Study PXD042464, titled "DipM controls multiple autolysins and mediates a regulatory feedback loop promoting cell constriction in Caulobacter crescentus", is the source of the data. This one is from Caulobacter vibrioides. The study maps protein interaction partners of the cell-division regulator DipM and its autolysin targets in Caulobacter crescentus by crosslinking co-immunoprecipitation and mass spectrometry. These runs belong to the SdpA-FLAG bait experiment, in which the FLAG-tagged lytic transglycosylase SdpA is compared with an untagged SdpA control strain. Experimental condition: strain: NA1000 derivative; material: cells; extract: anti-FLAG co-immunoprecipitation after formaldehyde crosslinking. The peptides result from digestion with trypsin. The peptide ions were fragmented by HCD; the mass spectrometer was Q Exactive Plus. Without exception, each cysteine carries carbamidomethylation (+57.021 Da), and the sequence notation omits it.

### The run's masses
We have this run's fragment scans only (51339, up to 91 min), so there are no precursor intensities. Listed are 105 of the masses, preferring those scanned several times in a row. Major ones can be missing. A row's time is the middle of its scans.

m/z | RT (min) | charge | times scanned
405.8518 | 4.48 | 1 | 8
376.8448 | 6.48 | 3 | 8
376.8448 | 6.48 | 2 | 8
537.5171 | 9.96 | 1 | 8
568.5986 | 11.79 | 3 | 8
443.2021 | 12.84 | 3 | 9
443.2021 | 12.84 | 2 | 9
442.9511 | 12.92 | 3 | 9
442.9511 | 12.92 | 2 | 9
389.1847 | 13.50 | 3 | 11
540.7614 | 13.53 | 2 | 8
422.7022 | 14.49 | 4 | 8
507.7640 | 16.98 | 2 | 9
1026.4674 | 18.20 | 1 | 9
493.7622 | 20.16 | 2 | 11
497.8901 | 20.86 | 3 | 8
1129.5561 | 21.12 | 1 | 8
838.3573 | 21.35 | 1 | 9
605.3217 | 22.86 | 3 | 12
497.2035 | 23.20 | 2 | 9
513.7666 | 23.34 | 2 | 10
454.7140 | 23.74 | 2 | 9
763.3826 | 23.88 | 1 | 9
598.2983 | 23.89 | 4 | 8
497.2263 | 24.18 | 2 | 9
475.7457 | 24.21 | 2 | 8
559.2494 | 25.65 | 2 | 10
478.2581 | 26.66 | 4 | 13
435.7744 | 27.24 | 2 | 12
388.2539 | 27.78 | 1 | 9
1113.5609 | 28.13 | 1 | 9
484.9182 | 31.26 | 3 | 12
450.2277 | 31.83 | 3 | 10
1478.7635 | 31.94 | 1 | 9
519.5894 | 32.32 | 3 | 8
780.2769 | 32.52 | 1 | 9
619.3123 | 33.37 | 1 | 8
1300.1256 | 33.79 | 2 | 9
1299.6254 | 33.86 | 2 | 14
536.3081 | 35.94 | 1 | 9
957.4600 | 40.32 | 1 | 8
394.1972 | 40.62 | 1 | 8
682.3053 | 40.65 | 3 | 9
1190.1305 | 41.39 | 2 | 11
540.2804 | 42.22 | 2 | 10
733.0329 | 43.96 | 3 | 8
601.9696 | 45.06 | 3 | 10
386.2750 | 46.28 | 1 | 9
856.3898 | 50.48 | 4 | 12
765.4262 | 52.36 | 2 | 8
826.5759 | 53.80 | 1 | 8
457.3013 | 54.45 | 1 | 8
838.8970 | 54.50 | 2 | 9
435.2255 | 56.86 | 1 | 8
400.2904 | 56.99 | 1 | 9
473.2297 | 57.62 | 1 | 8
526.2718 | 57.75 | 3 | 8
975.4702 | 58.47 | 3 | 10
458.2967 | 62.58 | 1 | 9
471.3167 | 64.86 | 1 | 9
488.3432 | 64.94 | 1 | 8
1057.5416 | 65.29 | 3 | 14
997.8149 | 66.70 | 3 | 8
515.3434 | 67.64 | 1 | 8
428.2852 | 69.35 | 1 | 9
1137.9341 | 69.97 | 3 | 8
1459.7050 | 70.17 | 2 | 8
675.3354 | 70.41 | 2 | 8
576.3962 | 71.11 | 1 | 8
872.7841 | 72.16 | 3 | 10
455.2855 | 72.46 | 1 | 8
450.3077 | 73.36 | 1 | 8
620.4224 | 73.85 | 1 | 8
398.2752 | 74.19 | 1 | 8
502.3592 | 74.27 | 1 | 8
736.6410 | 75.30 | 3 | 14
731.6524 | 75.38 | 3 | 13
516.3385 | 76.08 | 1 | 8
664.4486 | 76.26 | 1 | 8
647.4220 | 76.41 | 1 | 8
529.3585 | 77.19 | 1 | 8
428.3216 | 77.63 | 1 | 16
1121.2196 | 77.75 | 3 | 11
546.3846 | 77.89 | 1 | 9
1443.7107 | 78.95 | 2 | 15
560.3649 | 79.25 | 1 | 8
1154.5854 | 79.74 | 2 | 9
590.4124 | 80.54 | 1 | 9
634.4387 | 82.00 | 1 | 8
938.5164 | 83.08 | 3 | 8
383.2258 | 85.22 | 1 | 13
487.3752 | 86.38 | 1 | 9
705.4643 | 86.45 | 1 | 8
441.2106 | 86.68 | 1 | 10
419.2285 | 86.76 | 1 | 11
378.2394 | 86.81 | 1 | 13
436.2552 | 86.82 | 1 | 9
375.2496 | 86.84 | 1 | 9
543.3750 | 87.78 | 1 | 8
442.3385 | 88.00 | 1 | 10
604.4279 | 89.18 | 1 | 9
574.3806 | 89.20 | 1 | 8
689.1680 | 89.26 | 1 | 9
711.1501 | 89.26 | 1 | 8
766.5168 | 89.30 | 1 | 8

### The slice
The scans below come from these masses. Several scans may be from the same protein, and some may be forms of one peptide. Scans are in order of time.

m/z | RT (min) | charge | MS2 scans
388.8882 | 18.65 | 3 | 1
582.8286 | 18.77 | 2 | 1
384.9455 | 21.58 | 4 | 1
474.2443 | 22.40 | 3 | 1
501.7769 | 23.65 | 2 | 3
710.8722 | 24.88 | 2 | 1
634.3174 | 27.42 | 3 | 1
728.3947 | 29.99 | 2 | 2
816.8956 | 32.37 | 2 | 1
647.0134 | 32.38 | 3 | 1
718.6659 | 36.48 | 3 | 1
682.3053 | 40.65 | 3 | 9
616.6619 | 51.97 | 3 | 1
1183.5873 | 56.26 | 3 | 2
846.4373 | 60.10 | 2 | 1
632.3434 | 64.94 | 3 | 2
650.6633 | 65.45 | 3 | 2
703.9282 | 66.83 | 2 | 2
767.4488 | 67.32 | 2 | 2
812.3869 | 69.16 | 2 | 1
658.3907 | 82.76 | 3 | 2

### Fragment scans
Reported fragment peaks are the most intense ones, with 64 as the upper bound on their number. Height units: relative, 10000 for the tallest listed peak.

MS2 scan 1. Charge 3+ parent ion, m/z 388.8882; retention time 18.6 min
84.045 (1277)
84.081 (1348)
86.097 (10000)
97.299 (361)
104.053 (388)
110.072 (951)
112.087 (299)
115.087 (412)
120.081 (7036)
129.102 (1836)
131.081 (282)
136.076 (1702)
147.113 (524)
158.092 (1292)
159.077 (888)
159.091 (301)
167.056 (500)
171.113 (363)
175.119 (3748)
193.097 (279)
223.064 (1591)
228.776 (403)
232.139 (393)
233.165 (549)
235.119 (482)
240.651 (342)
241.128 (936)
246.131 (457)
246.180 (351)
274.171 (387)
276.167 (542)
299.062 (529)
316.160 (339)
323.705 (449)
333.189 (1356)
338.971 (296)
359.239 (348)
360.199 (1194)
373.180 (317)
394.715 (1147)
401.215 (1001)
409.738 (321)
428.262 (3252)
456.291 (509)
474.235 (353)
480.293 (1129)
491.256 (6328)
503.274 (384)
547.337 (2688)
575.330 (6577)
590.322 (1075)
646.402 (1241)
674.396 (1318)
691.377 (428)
Best match: TRVAFVTGGTR
Probability: 0.99
Lower-ranked matches: -
Assigned peaks:
| m/z | ion |
|---|---|
| 120.081 | imm(F) |
| 575.330 | b5 |
| 491.256 | y5 |
| 175.119 | y1 |
| 428.262 | b4 |
| 547.337 | a5 |
| 333.189 | y3 |
| 674.396 | b6 |
| 158.092 | y1-NH3 |
| 646.402 | a6 |
| 360.199 | y7-H2O++ |
| 590.322 | y6 |
| 241.128 | b2-NH3 |
| 159.077 | int(TG) |
| 276.167 | y2 |
| 246.131 | y5++ |
| 171.113 | int(VA) |
| 474.235 | y5-NH3 |
| 316.160 | y3-NH3 |
| 373.180 | y4-NH3 |
| 112.087 | imm(R-NH3) |
| 131.081 | int(TG-CO) |

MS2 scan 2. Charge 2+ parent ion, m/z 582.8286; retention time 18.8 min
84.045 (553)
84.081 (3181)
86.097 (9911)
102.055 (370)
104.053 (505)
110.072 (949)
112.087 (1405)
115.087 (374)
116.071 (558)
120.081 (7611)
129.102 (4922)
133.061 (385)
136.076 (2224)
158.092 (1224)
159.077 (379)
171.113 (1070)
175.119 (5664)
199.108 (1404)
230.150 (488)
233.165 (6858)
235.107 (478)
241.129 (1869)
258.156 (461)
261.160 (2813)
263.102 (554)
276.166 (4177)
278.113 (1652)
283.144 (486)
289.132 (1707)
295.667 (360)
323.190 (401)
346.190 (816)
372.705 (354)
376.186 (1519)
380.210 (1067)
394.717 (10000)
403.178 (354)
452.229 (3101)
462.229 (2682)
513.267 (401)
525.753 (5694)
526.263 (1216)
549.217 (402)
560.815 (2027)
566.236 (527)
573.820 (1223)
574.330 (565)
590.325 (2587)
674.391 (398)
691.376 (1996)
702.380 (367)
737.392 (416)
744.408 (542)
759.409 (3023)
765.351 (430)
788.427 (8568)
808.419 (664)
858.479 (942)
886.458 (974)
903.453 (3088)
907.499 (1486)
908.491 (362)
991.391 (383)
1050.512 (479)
Same neutral mass as scan 1, in a different charge state and at about the same time. Shared peaks include scan 1's y1, y2 and y6.
Best match: TRVAFVTGGTR
Probability: 0.99
Lower-ranked matches: -
Assigned peaks:
| m/z | ion |
|---|---|
| 120.081 | imm(F) |
| 175.119 | y1 |
| 276.166 | y2 |
| 590.325 | y6 |
| 241.129 | b2-NH3 |
| 907.499 | y9 |
| 112.087 | imm(R-NH3) |
| 158.092 | y1-NH3 |
| 573.820 | parent-H2O++ |
| 258.156 | b2 |
| 737.392 | y7 |
| 295.667 | y6++ |
Another precursor seems to contribute: LFDPTKGETR (2+), giving b2 261.160, b3 376.186, y4 462.229, y6 691.376, b6 702.380, b7 759.409, y7 788.427, y8 903.453

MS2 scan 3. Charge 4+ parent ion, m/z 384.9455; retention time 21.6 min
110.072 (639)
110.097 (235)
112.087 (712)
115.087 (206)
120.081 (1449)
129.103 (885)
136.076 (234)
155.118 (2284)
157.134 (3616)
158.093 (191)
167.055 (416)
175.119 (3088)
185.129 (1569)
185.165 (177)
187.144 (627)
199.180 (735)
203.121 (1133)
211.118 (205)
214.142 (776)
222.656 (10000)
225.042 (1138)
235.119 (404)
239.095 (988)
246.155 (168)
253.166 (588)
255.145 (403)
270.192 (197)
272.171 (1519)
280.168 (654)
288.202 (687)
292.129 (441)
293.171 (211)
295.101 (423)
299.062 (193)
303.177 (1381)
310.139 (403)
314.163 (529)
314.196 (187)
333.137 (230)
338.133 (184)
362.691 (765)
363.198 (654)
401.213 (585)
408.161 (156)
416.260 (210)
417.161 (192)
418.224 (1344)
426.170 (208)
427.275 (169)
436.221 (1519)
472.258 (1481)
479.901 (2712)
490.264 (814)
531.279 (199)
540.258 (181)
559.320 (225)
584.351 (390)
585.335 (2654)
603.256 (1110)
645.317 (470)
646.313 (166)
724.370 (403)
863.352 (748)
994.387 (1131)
Best match: VMAREDFEDLRR
Probability: 0.99
Lower-ranked matches: -
Assigned peaks:
| m/z | ion |
|---|---|
| 222.656 | y3++ |
| 175.119 | y1 |
| 479.901 | y11+++ |
| 436.221 | y10+++ |
| 120.081 | imm(F) |
| 418.224 | y6++ |
| 203.121 | a2 |
| 214.142 | y3-NH3++ |
| 112.087 | imm(R-NH3) |
| 280.168 | y4++ |
| 645.317 | y10-NH3++ |
| 270.192 | int(LR) |
| 158.093 | y1-NH3 |
| 314.196 | y2-NH3 |
| 540.258 | y8++ |
| 427.275 | y3-NH3 |

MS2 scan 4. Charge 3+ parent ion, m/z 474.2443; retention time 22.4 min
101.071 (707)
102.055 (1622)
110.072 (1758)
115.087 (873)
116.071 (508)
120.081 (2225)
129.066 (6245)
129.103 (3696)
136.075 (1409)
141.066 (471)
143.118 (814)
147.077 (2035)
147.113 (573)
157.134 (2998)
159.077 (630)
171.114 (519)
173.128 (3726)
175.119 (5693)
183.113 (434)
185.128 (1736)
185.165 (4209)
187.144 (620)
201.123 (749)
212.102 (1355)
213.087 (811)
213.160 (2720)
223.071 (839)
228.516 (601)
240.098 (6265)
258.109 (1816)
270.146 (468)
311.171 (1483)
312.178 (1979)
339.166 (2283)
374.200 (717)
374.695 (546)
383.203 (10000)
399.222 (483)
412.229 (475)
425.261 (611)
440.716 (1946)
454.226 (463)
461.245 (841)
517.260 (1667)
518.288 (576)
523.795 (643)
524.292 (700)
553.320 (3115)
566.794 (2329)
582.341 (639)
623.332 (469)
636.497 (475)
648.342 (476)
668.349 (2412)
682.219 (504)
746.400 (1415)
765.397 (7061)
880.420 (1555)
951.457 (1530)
Best match: EQVLADPDQLHR
Probability: 0.99
Lower-ranked matches: -
Assigned peaks:
| m/z | ion |
|---|---|
| 383.203 | y6++ |
| 765.397 | y6 |
| 240.098 | b2-H2O |
| 175.119 | y1 |
| 185.165 | int(VL-CO) |
| 553.320 | y4 |
| 157.134 | int(LA-CO) |
| 213.160 | int(VL) |
| 668.349 | y5 |
| 339.166 | b3-H2O |
| 312.178 | y2 |
| 440.716 | y7++ |
| 258.109 | b2 |
| 110.072 | imm(H) |
| 185.128 | int(LA) |
| 102.055 | a1 |
| 880.420 | y7 |
| 951.457 | y8 |
| 213.087 | int(DP) |
| 374.200 | y6-H2O++ |
| 101.071 | imm(Q) |
| 425.261 | y3 |
| 374.695 | y6-NH3++ |
| 399.222 | int(VLAD) |
| 454.226 | int(PDQL) |

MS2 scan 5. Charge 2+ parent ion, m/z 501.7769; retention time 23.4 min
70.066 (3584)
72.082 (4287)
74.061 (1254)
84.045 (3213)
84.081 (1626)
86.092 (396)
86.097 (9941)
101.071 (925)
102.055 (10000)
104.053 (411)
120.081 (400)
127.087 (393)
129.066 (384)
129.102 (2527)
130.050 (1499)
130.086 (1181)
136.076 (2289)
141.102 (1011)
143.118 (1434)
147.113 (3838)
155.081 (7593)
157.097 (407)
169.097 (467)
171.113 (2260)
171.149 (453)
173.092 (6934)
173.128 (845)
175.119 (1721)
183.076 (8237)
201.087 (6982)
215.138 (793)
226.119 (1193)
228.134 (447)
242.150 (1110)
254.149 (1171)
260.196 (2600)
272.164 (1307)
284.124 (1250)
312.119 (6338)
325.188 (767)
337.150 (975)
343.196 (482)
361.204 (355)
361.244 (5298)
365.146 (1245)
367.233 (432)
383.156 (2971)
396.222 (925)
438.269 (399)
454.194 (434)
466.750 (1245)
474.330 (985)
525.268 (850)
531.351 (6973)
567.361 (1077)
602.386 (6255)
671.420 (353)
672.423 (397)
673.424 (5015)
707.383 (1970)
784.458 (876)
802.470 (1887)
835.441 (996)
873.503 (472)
Best match: EAEAAGITLK
Probability: 0.99
Lower-ranked matches: -
Assigned peaks:
| m/z | ion |
|---|---|
| 102.055 | a1 |
| 86.097 | imm(L/I) |
| 183.076 | b2-H2O |
| 201.087 | b2 |
| 531.351 | y5 |
| 173.092 | a2 |
| 312.119 | b3-H2O |
| 602.386 | y6 |
| 361.244 | y3 |
| 673.424 | y7 |
| 147.113 | y1 |
| 84.045 | imm(E-H2O) |
| 383.156 | b4-H2O |
| 260.196 | y2 |
| 129.102 | y1-H2O |
| 171.113 | int(GI) |
| 802.470 | y8 |
| 84.081 | imm(K-NH3) |
| 143.118 | int(GI-CO) |
| 74.061 | imm(T) |
| 130.086 | y1-NH3 |
| 242.150 | int(AGI) |
| 474.330 | y4 |
| 101.071 | int(AG-CO) |
| 784.458 | y8-H2O |
| 215.138 | int(IT) |
| 343.196 | int(AGIT) |
| 873.503 | y9 |
| 454.194 | b5-H2O |
| 129.066 | int(AG) |

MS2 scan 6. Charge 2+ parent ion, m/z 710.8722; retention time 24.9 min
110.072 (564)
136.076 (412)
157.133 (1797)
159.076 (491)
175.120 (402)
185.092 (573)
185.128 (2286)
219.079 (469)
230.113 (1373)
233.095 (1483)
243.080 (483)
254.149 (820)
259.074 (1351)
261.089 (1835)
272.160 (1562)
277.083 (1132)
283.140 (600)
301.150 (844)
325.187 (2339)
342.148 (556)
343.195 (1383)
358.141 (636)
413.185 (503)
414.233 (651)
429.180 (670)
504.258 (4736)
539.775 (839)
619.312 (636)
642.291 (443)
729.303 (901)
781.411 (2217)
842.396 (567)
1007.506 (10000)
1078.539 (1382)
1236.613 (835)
Best match: ALSAAPEGPHMAIR
Probability: 0.90
Lower-ranked matches: -
Assigned peaks:
| m/z | ion |
|---|---|
| 1007.506 | y9 |
| 504.258 | y9++ |
| 325.187 | b4-H2O |
| 185.128 | b2 |
| 781.411 | y7 |
| 157.133 | a2 |
| 272.160 | b3 |
| 343.195 | b4 |
| 1078.539 | y10 |
| 230.113 | int(SAA) |
| 539.775 | y10++ |
| 1236.613 | y12 |
| 254.149 | b3-H2O |
| 414.233 | b5 |
| 110.072 | imm(H) |
| 159.076 | int(SA) |
| 175.120 | y1 |

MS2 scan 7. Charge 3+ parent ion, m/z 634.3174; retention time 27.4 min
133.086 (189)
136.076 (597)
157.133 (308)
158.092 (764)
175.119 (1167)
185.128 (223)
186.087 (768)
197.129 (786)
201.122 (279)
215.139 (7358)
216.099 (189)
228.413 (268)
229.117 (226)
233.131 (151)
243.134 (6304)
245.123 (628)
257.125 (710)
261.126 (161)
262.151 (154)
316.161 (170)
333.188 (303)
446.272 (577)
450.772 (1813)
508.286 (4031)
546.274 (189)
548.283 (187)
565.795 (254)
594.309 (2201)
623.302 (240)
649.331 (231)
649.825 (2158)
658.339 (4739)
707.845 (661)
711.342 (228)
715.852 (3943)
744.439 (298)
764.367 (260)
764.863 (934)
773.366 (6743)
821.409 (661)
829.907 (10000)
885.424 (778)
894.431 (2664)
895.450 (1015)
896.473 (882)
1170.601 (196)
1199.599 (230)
Best match: LEIDDQGDDRAQVLASR
Probability: 0.99
Lower-ranked matches: -
Assigned peaks:
| m/z | ion |
|---|---|
| 829.907 | y15++ |
| 215.139 | a2 |
| 773.366 | y14++ |
| 243.134 | b2 |
| 658.339 | y12++ |
| 508.286 | y9++ |
| 715.852 | y13++ |
| 894.431 | y16++ |
| 594.309 | y11++ |
| 649.825 | y12-NH3++ |
| 450.772 | y8++ |
| 175.119 | y1 |
| 885.424 | y16-H2O++ |
| 186.087 | int(QG) |
| 158.092 | y1-NH3 |
| 245.123 | y2-NH3 |
| 446.272 | y4 |
| 157.133 | int(LA-CO) |
| 333.188 | y3 |
| 744.439 | y7 |
| 201.122 | int(ID-CO) |
| 764.367 | y14-H2O++ |
| 565.795 | y10++ |
| 649.331 | y12-H2O++ |
| 229.117 | int(ID) |
| 185.128 | int(LA) |
| 316.161 | y3-NH3 |
| 262.151 | y2 |

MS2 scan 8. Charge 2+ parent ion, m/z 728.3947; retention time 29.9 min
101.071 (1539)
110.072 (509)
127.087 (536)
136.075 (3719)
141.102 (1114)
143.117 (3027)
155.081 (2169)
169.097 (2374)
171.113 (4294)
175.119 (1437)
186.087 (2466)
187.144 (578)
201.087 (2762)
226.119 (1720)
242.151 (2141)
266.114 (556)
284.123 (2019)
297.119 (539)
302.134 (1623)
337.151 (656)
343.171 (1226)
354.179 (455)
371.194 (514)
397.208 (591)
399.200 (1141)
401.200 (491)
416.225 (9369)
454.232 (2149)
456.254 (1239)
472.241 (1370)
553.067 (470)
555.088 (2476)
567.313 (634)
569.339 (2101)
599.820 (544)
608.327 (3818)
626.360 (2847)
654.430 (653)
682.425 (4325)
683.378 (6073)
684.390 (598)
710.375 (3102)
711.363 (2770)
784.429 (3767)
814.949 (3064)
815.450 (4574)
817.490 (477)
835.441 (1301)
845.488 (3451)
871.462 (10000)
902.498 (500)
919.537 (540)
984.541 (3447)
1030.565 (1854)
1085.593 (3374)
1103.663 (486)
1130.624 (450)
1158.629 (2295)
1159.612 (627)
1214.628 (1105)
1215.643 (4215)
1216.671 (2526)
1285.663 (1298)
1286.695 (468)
Best match: AVAETISTGPIPGSR
Probability: 0.99
Lower-ranked matches: -
Assigned peaks:
| m/z | ion |
|---|---|
| 871.462 | y9 |
| 416.225 | y4 |
| 683.378 | y7 |
| 171.113 | b2 |
| 784.429 | y8 |
| 984.541 | y10 |
| 1085.593 | y11 |
| 143.117 | a2 |
| 626.360 | y6 |
| 201.087 | int(AE) |
| 155.081 | int(GP) |
| 454.232 | b5-H2O |
| 242.151 | b3 |
| 284.123 | int(AET-H2O) |
| 302.134 | int(AET) |
| 175.119 | y1 |
| 472.241 | b5 |
| 1285.663 | y13 |
| 399.200 | y4-NH3 |
| 1214.628 | y12 |
| 567.313 | b6-H2O |
| 127.087 | int(GP-CO) |
| 371.194 | b4 |
| 401.200 | int(VAET) |

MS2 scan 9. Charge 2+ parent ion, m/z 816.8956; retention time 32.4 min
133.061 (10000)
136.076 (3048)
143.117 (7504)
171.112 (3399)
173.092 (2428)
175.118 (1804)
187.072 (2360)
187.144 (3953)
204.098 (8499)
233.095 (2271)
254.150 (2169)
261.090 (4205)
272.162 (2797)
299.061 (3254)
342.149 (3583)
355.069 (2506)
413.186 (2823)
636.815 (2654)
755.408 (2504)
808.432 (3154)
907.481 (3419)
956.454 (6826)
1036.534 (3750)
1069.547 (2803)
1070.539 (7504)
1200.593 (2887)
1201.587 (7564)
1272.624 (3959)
Best match: not identified

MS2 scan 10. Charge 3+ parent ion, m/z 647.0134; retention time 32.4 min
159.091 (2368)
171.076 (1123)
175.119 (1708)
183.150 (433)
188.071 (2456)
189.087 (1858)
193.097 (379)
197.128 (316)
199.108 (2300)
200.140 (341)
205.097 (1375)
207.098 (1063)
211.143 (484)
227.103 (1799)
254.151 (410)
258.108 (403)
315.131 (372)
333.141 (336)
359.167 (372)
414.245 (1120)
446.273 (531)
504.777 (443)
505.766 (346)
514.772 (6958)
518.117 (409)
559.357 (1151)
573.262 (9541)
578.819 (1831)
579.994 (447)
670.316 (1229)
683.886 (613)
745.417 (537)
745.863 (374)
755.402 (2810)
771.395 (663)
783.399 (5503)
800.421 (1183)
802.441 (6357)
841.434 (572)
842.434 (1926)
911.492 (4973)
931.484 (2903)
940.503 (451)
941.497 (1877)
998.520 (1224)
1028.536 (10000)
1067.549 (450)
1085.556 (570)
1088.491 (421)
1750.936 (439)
Best match: SDRVDPLKPEGGELASLR
Probability: 0.99
Lower-ranked matches: -
Assigned peaks:
| m/z | ion |
|---|---|
| 1028.536 | y10 |
| 573.262 | b5 |
| 514.772 | y10++ |
| 802.441 | y8 |
| 783.399 | b7 |
| 911.492 | b8 |
| 931.484 | y9 |
| 755.402 | a7 |
| 199.108 | int(PE-CO) |
| 578.819 | y11++ |
| 227.103 | int(PE) |
| 175.119 | y1 |
| 670.316 | b6 |
| 559.357 | y5 |
| 683.886 | y13++ |
| 745.417 | y7 |
| 446.273 | y4 |
| 211.143 | int(PL) |
| 504.777 | b9++ |
| 183.150 | int(PL-CO) |
| 359.167 | b3 |
| 505.766 | y10-H2O++ |

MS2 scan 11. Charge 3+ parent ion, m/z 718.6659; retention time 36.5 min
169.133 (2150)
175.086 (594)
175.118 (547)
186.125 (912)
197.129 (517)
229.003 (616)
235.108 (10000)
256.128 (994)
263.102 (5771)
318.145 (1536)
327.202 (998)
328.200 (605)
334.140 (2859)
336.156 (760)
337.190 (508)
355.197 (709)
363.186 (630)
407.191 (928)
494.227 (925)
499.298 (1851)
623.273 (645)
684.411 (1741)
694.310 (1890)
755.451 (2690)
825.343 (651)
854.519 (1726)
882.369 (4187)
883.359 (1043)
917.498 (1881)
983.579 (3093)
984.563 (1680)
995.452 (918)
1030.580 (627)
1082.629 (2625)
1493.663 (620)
Best match: DFAAGKAPNSAELGMAEMSEK
Probability: 0.99
Lower-ranked matches: -
Assigned peaks:
| m/z | ion |
|---|---|
| 235.108 | a2 |
| 263.102 | b2 |
| 882.369 | y8 |
| 334.140 | b3 |
| 694.310 | y6 |
| 494.227 | y4 |
| 995.452 | y9 |
| 186.125 | int(GK) |
| 825.343 | y7 |
| 623.273 | y5 |
| 363.186 | y3 |
| 1493.663 | y14 |
| 328.200 | int(AAGK) |

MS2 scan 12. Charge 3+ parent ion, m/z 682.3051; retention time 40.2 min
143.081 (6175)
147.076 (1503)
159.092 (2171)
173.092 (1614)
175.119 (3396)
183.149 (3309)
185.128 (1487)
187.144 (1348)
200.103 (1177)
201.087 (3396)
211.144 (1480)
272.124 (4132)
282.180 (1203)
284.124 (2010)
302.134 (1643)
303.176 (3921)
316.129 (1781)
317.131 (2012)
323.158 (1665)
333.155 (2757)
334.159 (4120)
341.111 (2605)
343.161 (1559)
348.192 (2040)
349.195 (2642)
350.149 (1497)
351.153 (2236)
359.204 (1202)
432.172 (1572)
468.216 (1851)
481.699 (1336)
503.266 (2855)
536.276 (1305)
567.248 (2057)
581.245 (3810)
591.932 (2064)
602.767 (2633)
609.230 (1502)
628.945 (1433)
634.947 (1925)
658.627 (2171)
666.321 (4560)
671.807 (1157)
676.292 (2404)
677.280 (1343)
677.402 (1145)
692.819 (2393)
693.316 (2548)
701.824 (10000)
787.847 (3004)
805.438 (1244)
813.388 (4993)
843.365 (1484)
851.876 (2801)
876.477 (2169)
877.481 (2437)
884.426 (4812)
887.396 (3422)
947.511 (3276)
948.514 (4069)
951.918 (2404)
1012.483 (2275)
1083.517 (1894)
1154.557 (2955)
Best match: not identified

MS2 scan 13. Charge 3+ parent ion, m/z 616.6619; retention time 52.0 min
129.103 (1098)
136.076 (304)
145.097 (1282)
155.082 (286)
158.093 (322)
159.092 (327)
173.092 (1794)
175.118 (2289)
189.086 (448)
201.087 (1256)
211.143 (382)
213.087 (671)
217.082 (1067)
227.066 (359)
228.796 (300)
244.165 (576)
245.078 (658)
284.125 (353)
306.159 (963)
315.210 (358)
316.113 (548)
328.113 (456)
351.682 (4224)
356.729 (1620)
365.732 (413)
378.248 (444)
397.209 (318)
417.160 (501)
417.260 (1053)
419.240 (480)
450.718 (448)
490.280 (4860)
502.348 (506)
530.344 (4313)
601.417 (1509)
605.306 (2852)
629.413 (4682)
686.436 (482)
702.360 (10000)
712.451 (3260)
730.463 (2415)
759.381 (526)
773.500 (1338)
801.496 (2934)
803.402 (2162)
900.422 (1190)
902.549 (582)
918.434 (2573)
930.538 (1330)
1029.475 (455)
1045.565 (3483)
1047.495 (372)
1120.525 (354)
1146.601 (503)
Best match: RLFLVTAEDTPDALMR
Probability: 0.99
Lower-ranked matches: -
Assigned peaks:
| m/z | ion |
|---|---|
| 702.360 | y6 |
| 490.280 | y4 |
| 629.413 | b5 |
| 530.344 | b4 |
| 351.682 | y6++ |
| 1045.565 | b9 |
| 712.451 | b6-H2O |
| 801.496 | b7 |
| 605.306 | y5 |
| 918.434 | y8 |
| 730.463 | b6 |
| 175.118 | y1 |
| 803.402 | y7 |
| 173.092 | int(TA) |
| 356.729 | b6-H2O++ |
| 601.417 | a5 |
| 773.500 | a7 |
| 930.538 | b8 |
| 145.097 | int(TA-CO) |
| 201.087 | int(AE) |
| 900.422 | y8-H2O |
| 217.082 | int(DT) |
| 417.260 | b3 |
| 306.159 | y2 |
| 213.087 | int(PD) |
| 245.078 | int(ED) |
| 902.549 | a8 |
| 316.113 | int(AED) |
| 502.348 | a4 |
| 417.160 | int(TAED) |
| 419.240 | y3 |
| 189.086 | int(DT-CO) |
| 450.718 | y8-H2O++ |
| 365.732 | b6++ |
| 227.066 | int(ED-H2O) |
| 315.210 | b5++ |
| 284.125 | int(PDA) |
| 158.093 | y1-NH3 |
| 397.209 | int(PDAL) |
| 155.082 | int(TA-H2O) |

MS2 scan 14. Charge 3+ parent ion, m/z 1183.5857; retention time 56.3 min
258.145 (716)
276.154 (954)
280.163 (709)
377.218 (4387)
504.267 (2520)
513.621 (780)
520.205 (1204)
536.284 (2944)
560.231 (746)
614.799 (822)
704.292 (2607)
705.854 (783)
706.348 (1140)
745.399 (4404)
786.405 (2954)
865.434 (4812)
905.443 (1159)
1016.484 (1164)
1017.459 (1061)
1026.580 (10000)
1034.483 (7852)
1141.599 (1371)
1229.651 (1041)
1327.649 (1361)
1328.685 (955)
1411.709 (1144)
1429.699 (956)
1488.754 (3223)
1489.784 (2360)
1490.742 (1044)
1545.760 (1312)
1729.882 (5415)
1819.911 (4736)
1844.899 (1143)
Best match: EVAVHPSANEPPVTIYDPSGPYSDPAIQIDIEK
Probability: 0.90
Lower-ranked matches: -
Assigned peaks:
| m/z | ion |
|---|---|
| 1026.580 | y9 |
| 1034.483 | b10 |
| 1729.882 | y16 |
| 865.434 | y16++ |
| 1819.911 | b17 |
| 745.399 | y6 |
| 1488.754 | y13 |
| 536.284 | b5 |
| 504.267 | y4 |
| 1141.599 | y10 |
| 1327.649 | b13 |
| 1545.760 | y14 |
| 1016.484 | b10-H2O |
| 905.443 | b9 |
| 1411.709 | b14-NH3 |
| 1844.899 | y17 |
| 706.348 | b14-NH3++ |
| 1017.459 | b10-NH3 |
| 276.154 | y2 |
| 614.799 | b12++ |
| 705.854 | b14-H2O++ |
| 560.231 | int(PYSDP) |
| 258.145 | y2-H2O |

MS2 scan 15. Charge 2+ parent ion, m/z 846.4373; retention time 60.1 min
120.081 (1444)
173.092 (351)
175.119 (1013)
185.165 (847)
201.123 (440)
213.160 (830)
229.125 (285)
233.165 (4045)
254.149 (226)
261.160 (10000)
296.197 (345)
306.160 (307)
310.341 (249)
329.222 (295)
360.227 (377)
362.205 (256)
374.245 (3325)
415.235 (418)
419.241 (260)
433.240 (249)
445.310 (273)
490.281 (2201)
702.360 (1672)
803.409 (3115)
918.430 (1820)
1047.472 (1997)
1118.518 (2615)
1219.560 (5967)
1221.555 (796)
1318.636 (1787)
Compared with scan 13, this peptide measures about 156.10 Da lighter. Shared peaks include scan 13's y1, y2, y3, y4, y6, y7 and y8. Shifted by that mass: scan 13's b3 to 261.160 (b2 here), b4 to 374.245 (b3 here).
Best match: LFLVTAEDTPDALMR
Probability: 0.99
Lower-ranked matches: -
Assigned peaks:
| m/z | ion |
|---|---|
| 261.160 | b2 |
| 1219.560 | y11 |
| 233.165 | a2 |
| 374.245 | b3 |
| 803.409 | y7 |
| 1118.518 | y10 |
| 490.281 | y4 |
| 1047.472 | y9 |
| 918.430 | y8 |
| 1318.636 | y12 |
| 702.360 | y6 |
| 120.081 | imm(F) |
| 175.119 | y1 |
| 185.165 | int(LV-CO) |
| 213.160 | int(LV) |
| 201.123 | int(VT) |
| 360.227 | int(FLV) |
| 173.092 | int(TA) |
| 306.160 | y2 |
| 419.241 | y3 |

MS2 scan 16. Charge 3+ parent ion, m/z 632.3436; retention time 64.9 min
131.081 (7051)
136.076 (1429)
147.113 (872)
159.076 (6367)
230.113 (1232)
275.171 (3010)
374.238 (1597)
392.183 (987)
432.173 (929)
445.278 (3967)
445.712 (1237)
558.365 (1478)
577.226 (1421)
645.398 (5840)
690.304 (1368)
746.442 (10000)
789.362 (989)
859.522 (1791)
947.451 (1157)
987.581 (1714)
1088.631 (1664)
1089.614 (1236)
Best match: SASADYLVTGAITSLAVGAK
Probability: 0.99
Lower-ranked matches: -
Assigned peaks:
| m/z | ion |
|---|---|
| 746.442 | y8 |
| 131.081 | a2 |
| 159.076 | b2 |
| 645.398 | y7 |
| 445.278 | y5 |
| 275.171 | y3 |
| 859.522 | y9 |
| 987.581 | y11 |
| 1088.631 | y12 |
| 374.238 | y4 |
| 558.365 | y6 |
| 136.076 | imm(Y) |
| 577.226 | b6-H2O |
| 690.304 | b7-H2O |
| 230.113 | int(ASA) |
| 947.451 | b10-H2O |
| 392.183 | int(DYL) |
| 432.173 | b5 |
| 147.113 | y1 |

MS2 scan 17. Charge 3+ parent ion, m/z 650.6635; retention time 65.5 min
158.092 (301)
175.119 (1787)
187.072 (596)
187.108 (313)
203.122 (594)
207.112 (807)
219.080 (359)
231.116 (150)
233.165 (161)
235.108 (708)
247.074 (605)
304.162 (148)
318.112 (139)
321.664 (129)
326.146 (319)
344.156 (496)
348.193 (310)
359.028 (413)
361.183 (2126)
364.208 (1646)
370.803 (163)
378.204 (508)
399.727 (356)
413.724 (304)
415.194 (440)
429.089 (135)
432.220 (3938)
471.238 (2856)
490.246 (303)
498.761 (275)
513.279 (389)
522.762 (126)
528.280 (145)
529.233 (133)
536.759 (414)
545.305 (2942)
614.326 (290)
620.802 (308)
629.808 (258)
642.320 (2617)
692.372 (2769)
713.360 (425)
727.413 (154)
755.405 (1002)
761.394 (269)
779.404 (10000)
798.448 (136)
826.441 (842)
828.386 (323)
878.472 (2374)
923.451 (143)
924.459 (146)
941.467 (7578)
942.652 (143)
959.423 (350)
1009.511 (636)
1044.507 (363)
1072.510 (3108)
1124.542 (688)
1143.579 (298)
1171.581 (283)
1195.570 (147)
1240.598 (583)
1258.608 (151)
Best match: LGRGEEIADMVSFLAGER
Probability: 0.99
Lower-ranked matches: -
Assigned peaks:
| m/z | ion |
|---|---|
| 779.404 | y7 |
| 941.467 | b9 |
| 432.220 | y4 |
| 1072.510 | b10 |
| 545.305 | y5 |
| 471.238 | b9++ |
| 692.372 | y6 |
| 642.320 | b6 |
| 878.472 | y8 |
| 361.183 | y3 |
| 175.119 | y1 |
| 755.405 | b7 |
| 826.441 | b8 |
| 207.112 | int(SF-CO) |
| 235.108 | int(SF) |
| 1124.542 | y10 |
| 1009.511 | y9 |
| 247.074 | int(DM) |
| 187.072 | int(GE) |
| 203.122 | int(MV-CO) |
| 1240.598 | b12-H2O |
| 378.204 | b7++ |
| 344.156 | y3-NH3 |
| 415.194 | y4-NH3 |
| 536.759 | b10++ |
| 513.279 | b5 |
| 1044.507 | a10 |
| 219.080 | int(DM-CO) |
| 187.108 | int(VS) |
| 348.193 | int(SFL) |
| 620.802 | b12-H2O++ |
| 413.724 | b8++ |
| 158.092 | y1-NH3 |
| 1143.579 | a11 |
| 614.326 | a6 |
| 1171.581 | b11 |
| 761.394 | y7-H2O |
| 629.808 | b12++ |
| 727.413 | a7 |
| 1258.608 | b12 |
| 231.116 | int(MV) |
| 304.162 | y2 |
| 1195.570 | y11 |
| 924.459 | b9-H2O M+1 |
| 528.280 | y5-NH3 |
| 923.451 | b9-H2O |
| 318.112 | int(ADM) |
| 798.448 | a8 |
| 321.664 | b6++ |

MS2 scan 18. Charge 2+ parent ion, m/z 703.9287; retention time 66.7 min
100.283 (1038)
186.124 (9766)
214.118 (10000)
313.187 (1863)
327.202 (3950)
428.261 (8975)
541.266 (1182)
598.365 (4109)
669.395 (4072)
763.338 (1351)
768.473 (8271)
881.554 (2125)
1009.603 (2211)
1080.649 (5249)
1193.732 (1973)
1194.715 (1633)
Best match: NVLAQIVAGIPVGR
Probability: 0.99
Lower-ranked matches: -
Assigned peaks:
| m/z | ion |
|---|---|
| 214.118 | b2 |
| 186.124 | a2 |
| 428.261 | y4 |
| 768.473 | y8 |
| 1080.649 | y11 |
| 598.365 | y6 |
| 327.202 | b3 |
| 1009.603 | y10 |
| 881.554 | y9 |
| 1193.732 | y12 |
| 313.187 | int(LAQ) |

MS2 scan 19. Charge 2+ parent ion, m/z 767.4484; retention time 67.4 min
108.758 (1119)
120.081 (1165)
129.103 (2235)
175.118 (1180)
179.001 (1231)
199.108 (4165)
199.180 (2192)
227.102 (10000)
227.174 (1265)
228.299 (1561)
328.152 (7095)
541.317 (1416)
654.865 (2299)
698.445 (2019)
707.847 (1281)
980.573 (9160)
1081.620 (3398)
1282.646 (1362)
Best match: LLPETPANPLDLLK
Probability: 0.90
Lower-ranked matches: -
Assigned peaks:
| m/z | ion |
|---|---|
| 980.573 | y9 |
| 1081.620 | y10 |
| 129.103 | y1-H2O |
| 199.180 | a2 |
| 698.445 | y6 |
| 541.317 | y10++ |
| 227.174 | b2 |

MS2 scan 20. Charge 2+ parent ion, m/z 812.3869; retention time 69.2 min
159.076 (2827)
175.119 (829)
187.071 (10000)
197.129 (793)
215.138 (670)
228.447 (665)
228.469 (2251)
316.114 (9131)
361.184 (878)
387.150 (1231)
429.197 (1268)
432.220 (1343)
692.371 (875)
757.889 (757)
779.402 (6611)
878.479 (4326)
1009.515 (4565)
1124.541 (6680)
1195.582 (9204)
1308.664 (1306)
Compared with scan 17, the neutral mass is about 326.21 Da lighter. The peaks in common include that scan's y3, y4, y6, y7, y8, y9, y10 and y11. Shifted by that mass: scan 17's b5 to 187.071 (b2 here), b6 to 316.114 (b3 here), b7 to 429.197 (b4 here).
Best match: GEEIADMVSFLAGER
Probability: 0.99
Lower-ranked matches: -
Assigned peaks:
| m/z | ion |
|---|---|
| 187.071 | b2 |
| 1195.582 | y11 |
| 316.114 | b3 |
| 1124.541 | y10 |
| 779.402 | y7 |
| 1009.515 | y9 |
| 878.479 | y8 |
| 159.076 | a2 |
| 432.220 | y4 |
| 1308.664 | y12 |
| 429.197 | b4 |
| 361.184 | y3 |
| 692.371 | y6 |
| 175.119 | y1 |

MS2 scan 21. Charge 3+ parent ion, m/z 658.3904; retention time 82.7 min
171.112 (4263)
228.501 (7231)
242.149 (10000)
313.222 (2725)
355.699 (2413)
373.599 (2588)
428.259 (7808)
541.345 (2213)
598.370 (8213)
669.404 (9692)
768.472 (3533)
Compared with scan 18, this peptide measures about 566.31 Da heavier. The peaks in common include that scan's y4, y6 and y8.
Best match: VAAVPENVLAQIVAGIPVGR
Probability: 0.90
Lower-ranked matches: -
Assigned peaks:
| m/z | ion |
|---|---|
| 242.149 | b3 |
| 669.404 | y7 |
| 598.370 | y6 |
| 428.259 | y4 |
| 171.112 | b2 |
| 768.472 | y8 |
| 541.345 | y5 |

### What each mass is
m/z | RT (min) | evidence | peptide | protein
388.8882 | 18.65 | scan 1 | TRVAFVTGGTR | Acetoacetyl-CoA reductase (A0A0H3C629)
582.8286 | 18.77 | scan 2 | TRVAFVTGGTR | Acetoacetyl-CoA reductase (A0A0H3C629)
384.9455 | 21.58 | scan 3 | VMAREDFEDLRR | CsgG-related curli protein (A0A0H3C7C9)
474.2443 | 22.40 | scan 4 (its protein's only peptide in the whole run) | EQVLADPDQLHR | cenK (rests on one peptide)
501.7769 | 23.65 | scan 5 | EAEAAGITLK | CsgG-related curli protein (A0A0H3C7C9)
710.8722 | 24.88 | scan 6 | ALSAAPEGPHMAIR | ACT domain protein (A0A0H3C6G6)
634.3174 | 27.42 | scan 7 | LEIDDQGDDRAQVLASR | ACT domain protein (A0A0H3C6G6)
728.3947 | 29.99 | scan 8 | AVAETISTGPIPGSR | thiC
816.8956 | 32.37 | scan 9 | unknown | -
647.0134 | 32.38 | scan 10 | SDRVDPLKPEGGELASLR | ACT domain protein (A0A0H3C6G6)
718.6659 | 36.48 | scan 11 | DFAAGKAPNSAELGMAEMSEK | thiC
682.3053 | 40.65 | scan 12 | unknown | -
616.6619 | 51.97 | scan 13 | RLFLVTAEDTPDALMR | ACT domain protein (A0A0H3C6G6)
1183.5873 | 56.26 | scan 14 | EVAVHPSANEPPVTIYDPSGPYSDPAIQIDIEK | thiC
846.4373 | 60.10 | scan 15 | LFLVTAEDTPDALMR | ACT domain protein (A0A0H3C6G6)
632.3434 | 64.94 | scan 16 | SASADYLVTGAITSLAVGAK | CsgG-related curli protein (A0A0H3C7C9)
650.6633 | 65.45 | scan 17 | LGRGEEIADMVSFLAGER | Acetoacetyl-CoA reductase (A0A0H3C629)
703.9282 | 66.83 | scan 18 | NVLAQIVAGIPVGR | Acetoacetyl-CoA reductase (A0A0H3C629)
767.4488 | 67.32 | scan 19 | LLPETPANPLDLLK | HTH cro/C1-type domain-containing protein (A0A0H3CAW1)
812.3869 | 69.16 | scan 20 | GEEIADMVSFLAGER | Acetoacetyl-CoA reductase (A0A0H3C629)
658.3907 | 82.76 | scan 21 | VAAVPENVLAQIVAGIPVGR | Acetoacetyl-CoA reductase (A0A0H3C629)

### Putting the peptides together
- Scans 1, 2, 17, 18, 20 and 21: 5 peptides of Acetoacetyl-CoA reductase (CCNA_00545, A0A0H3C629). These scans cover residues 2-12 and 185-222 of its 240 residues.
- Scans 3, 5 and 16: 3 peptides of CsgG-related curli protein (CCNA_01766, A0A0H3C7C9). These scans cover residues 109-150 of its 261 residues.
- Scans 6, 7, 10, 13 and 15: 5 peptides of ACT domain protein (CCNA_01092, A0A0H3C6G6). These scans cover residues 6-23, 25-40 and 54-84 of its 100 residues.
- Scans 8, 11 and 14: 3 peptides of Phosphomethylpyrimidine synthase (thiC, B8GX84). These scans cover residues 9-23, 41-73 and 579-599 of its 612 residues.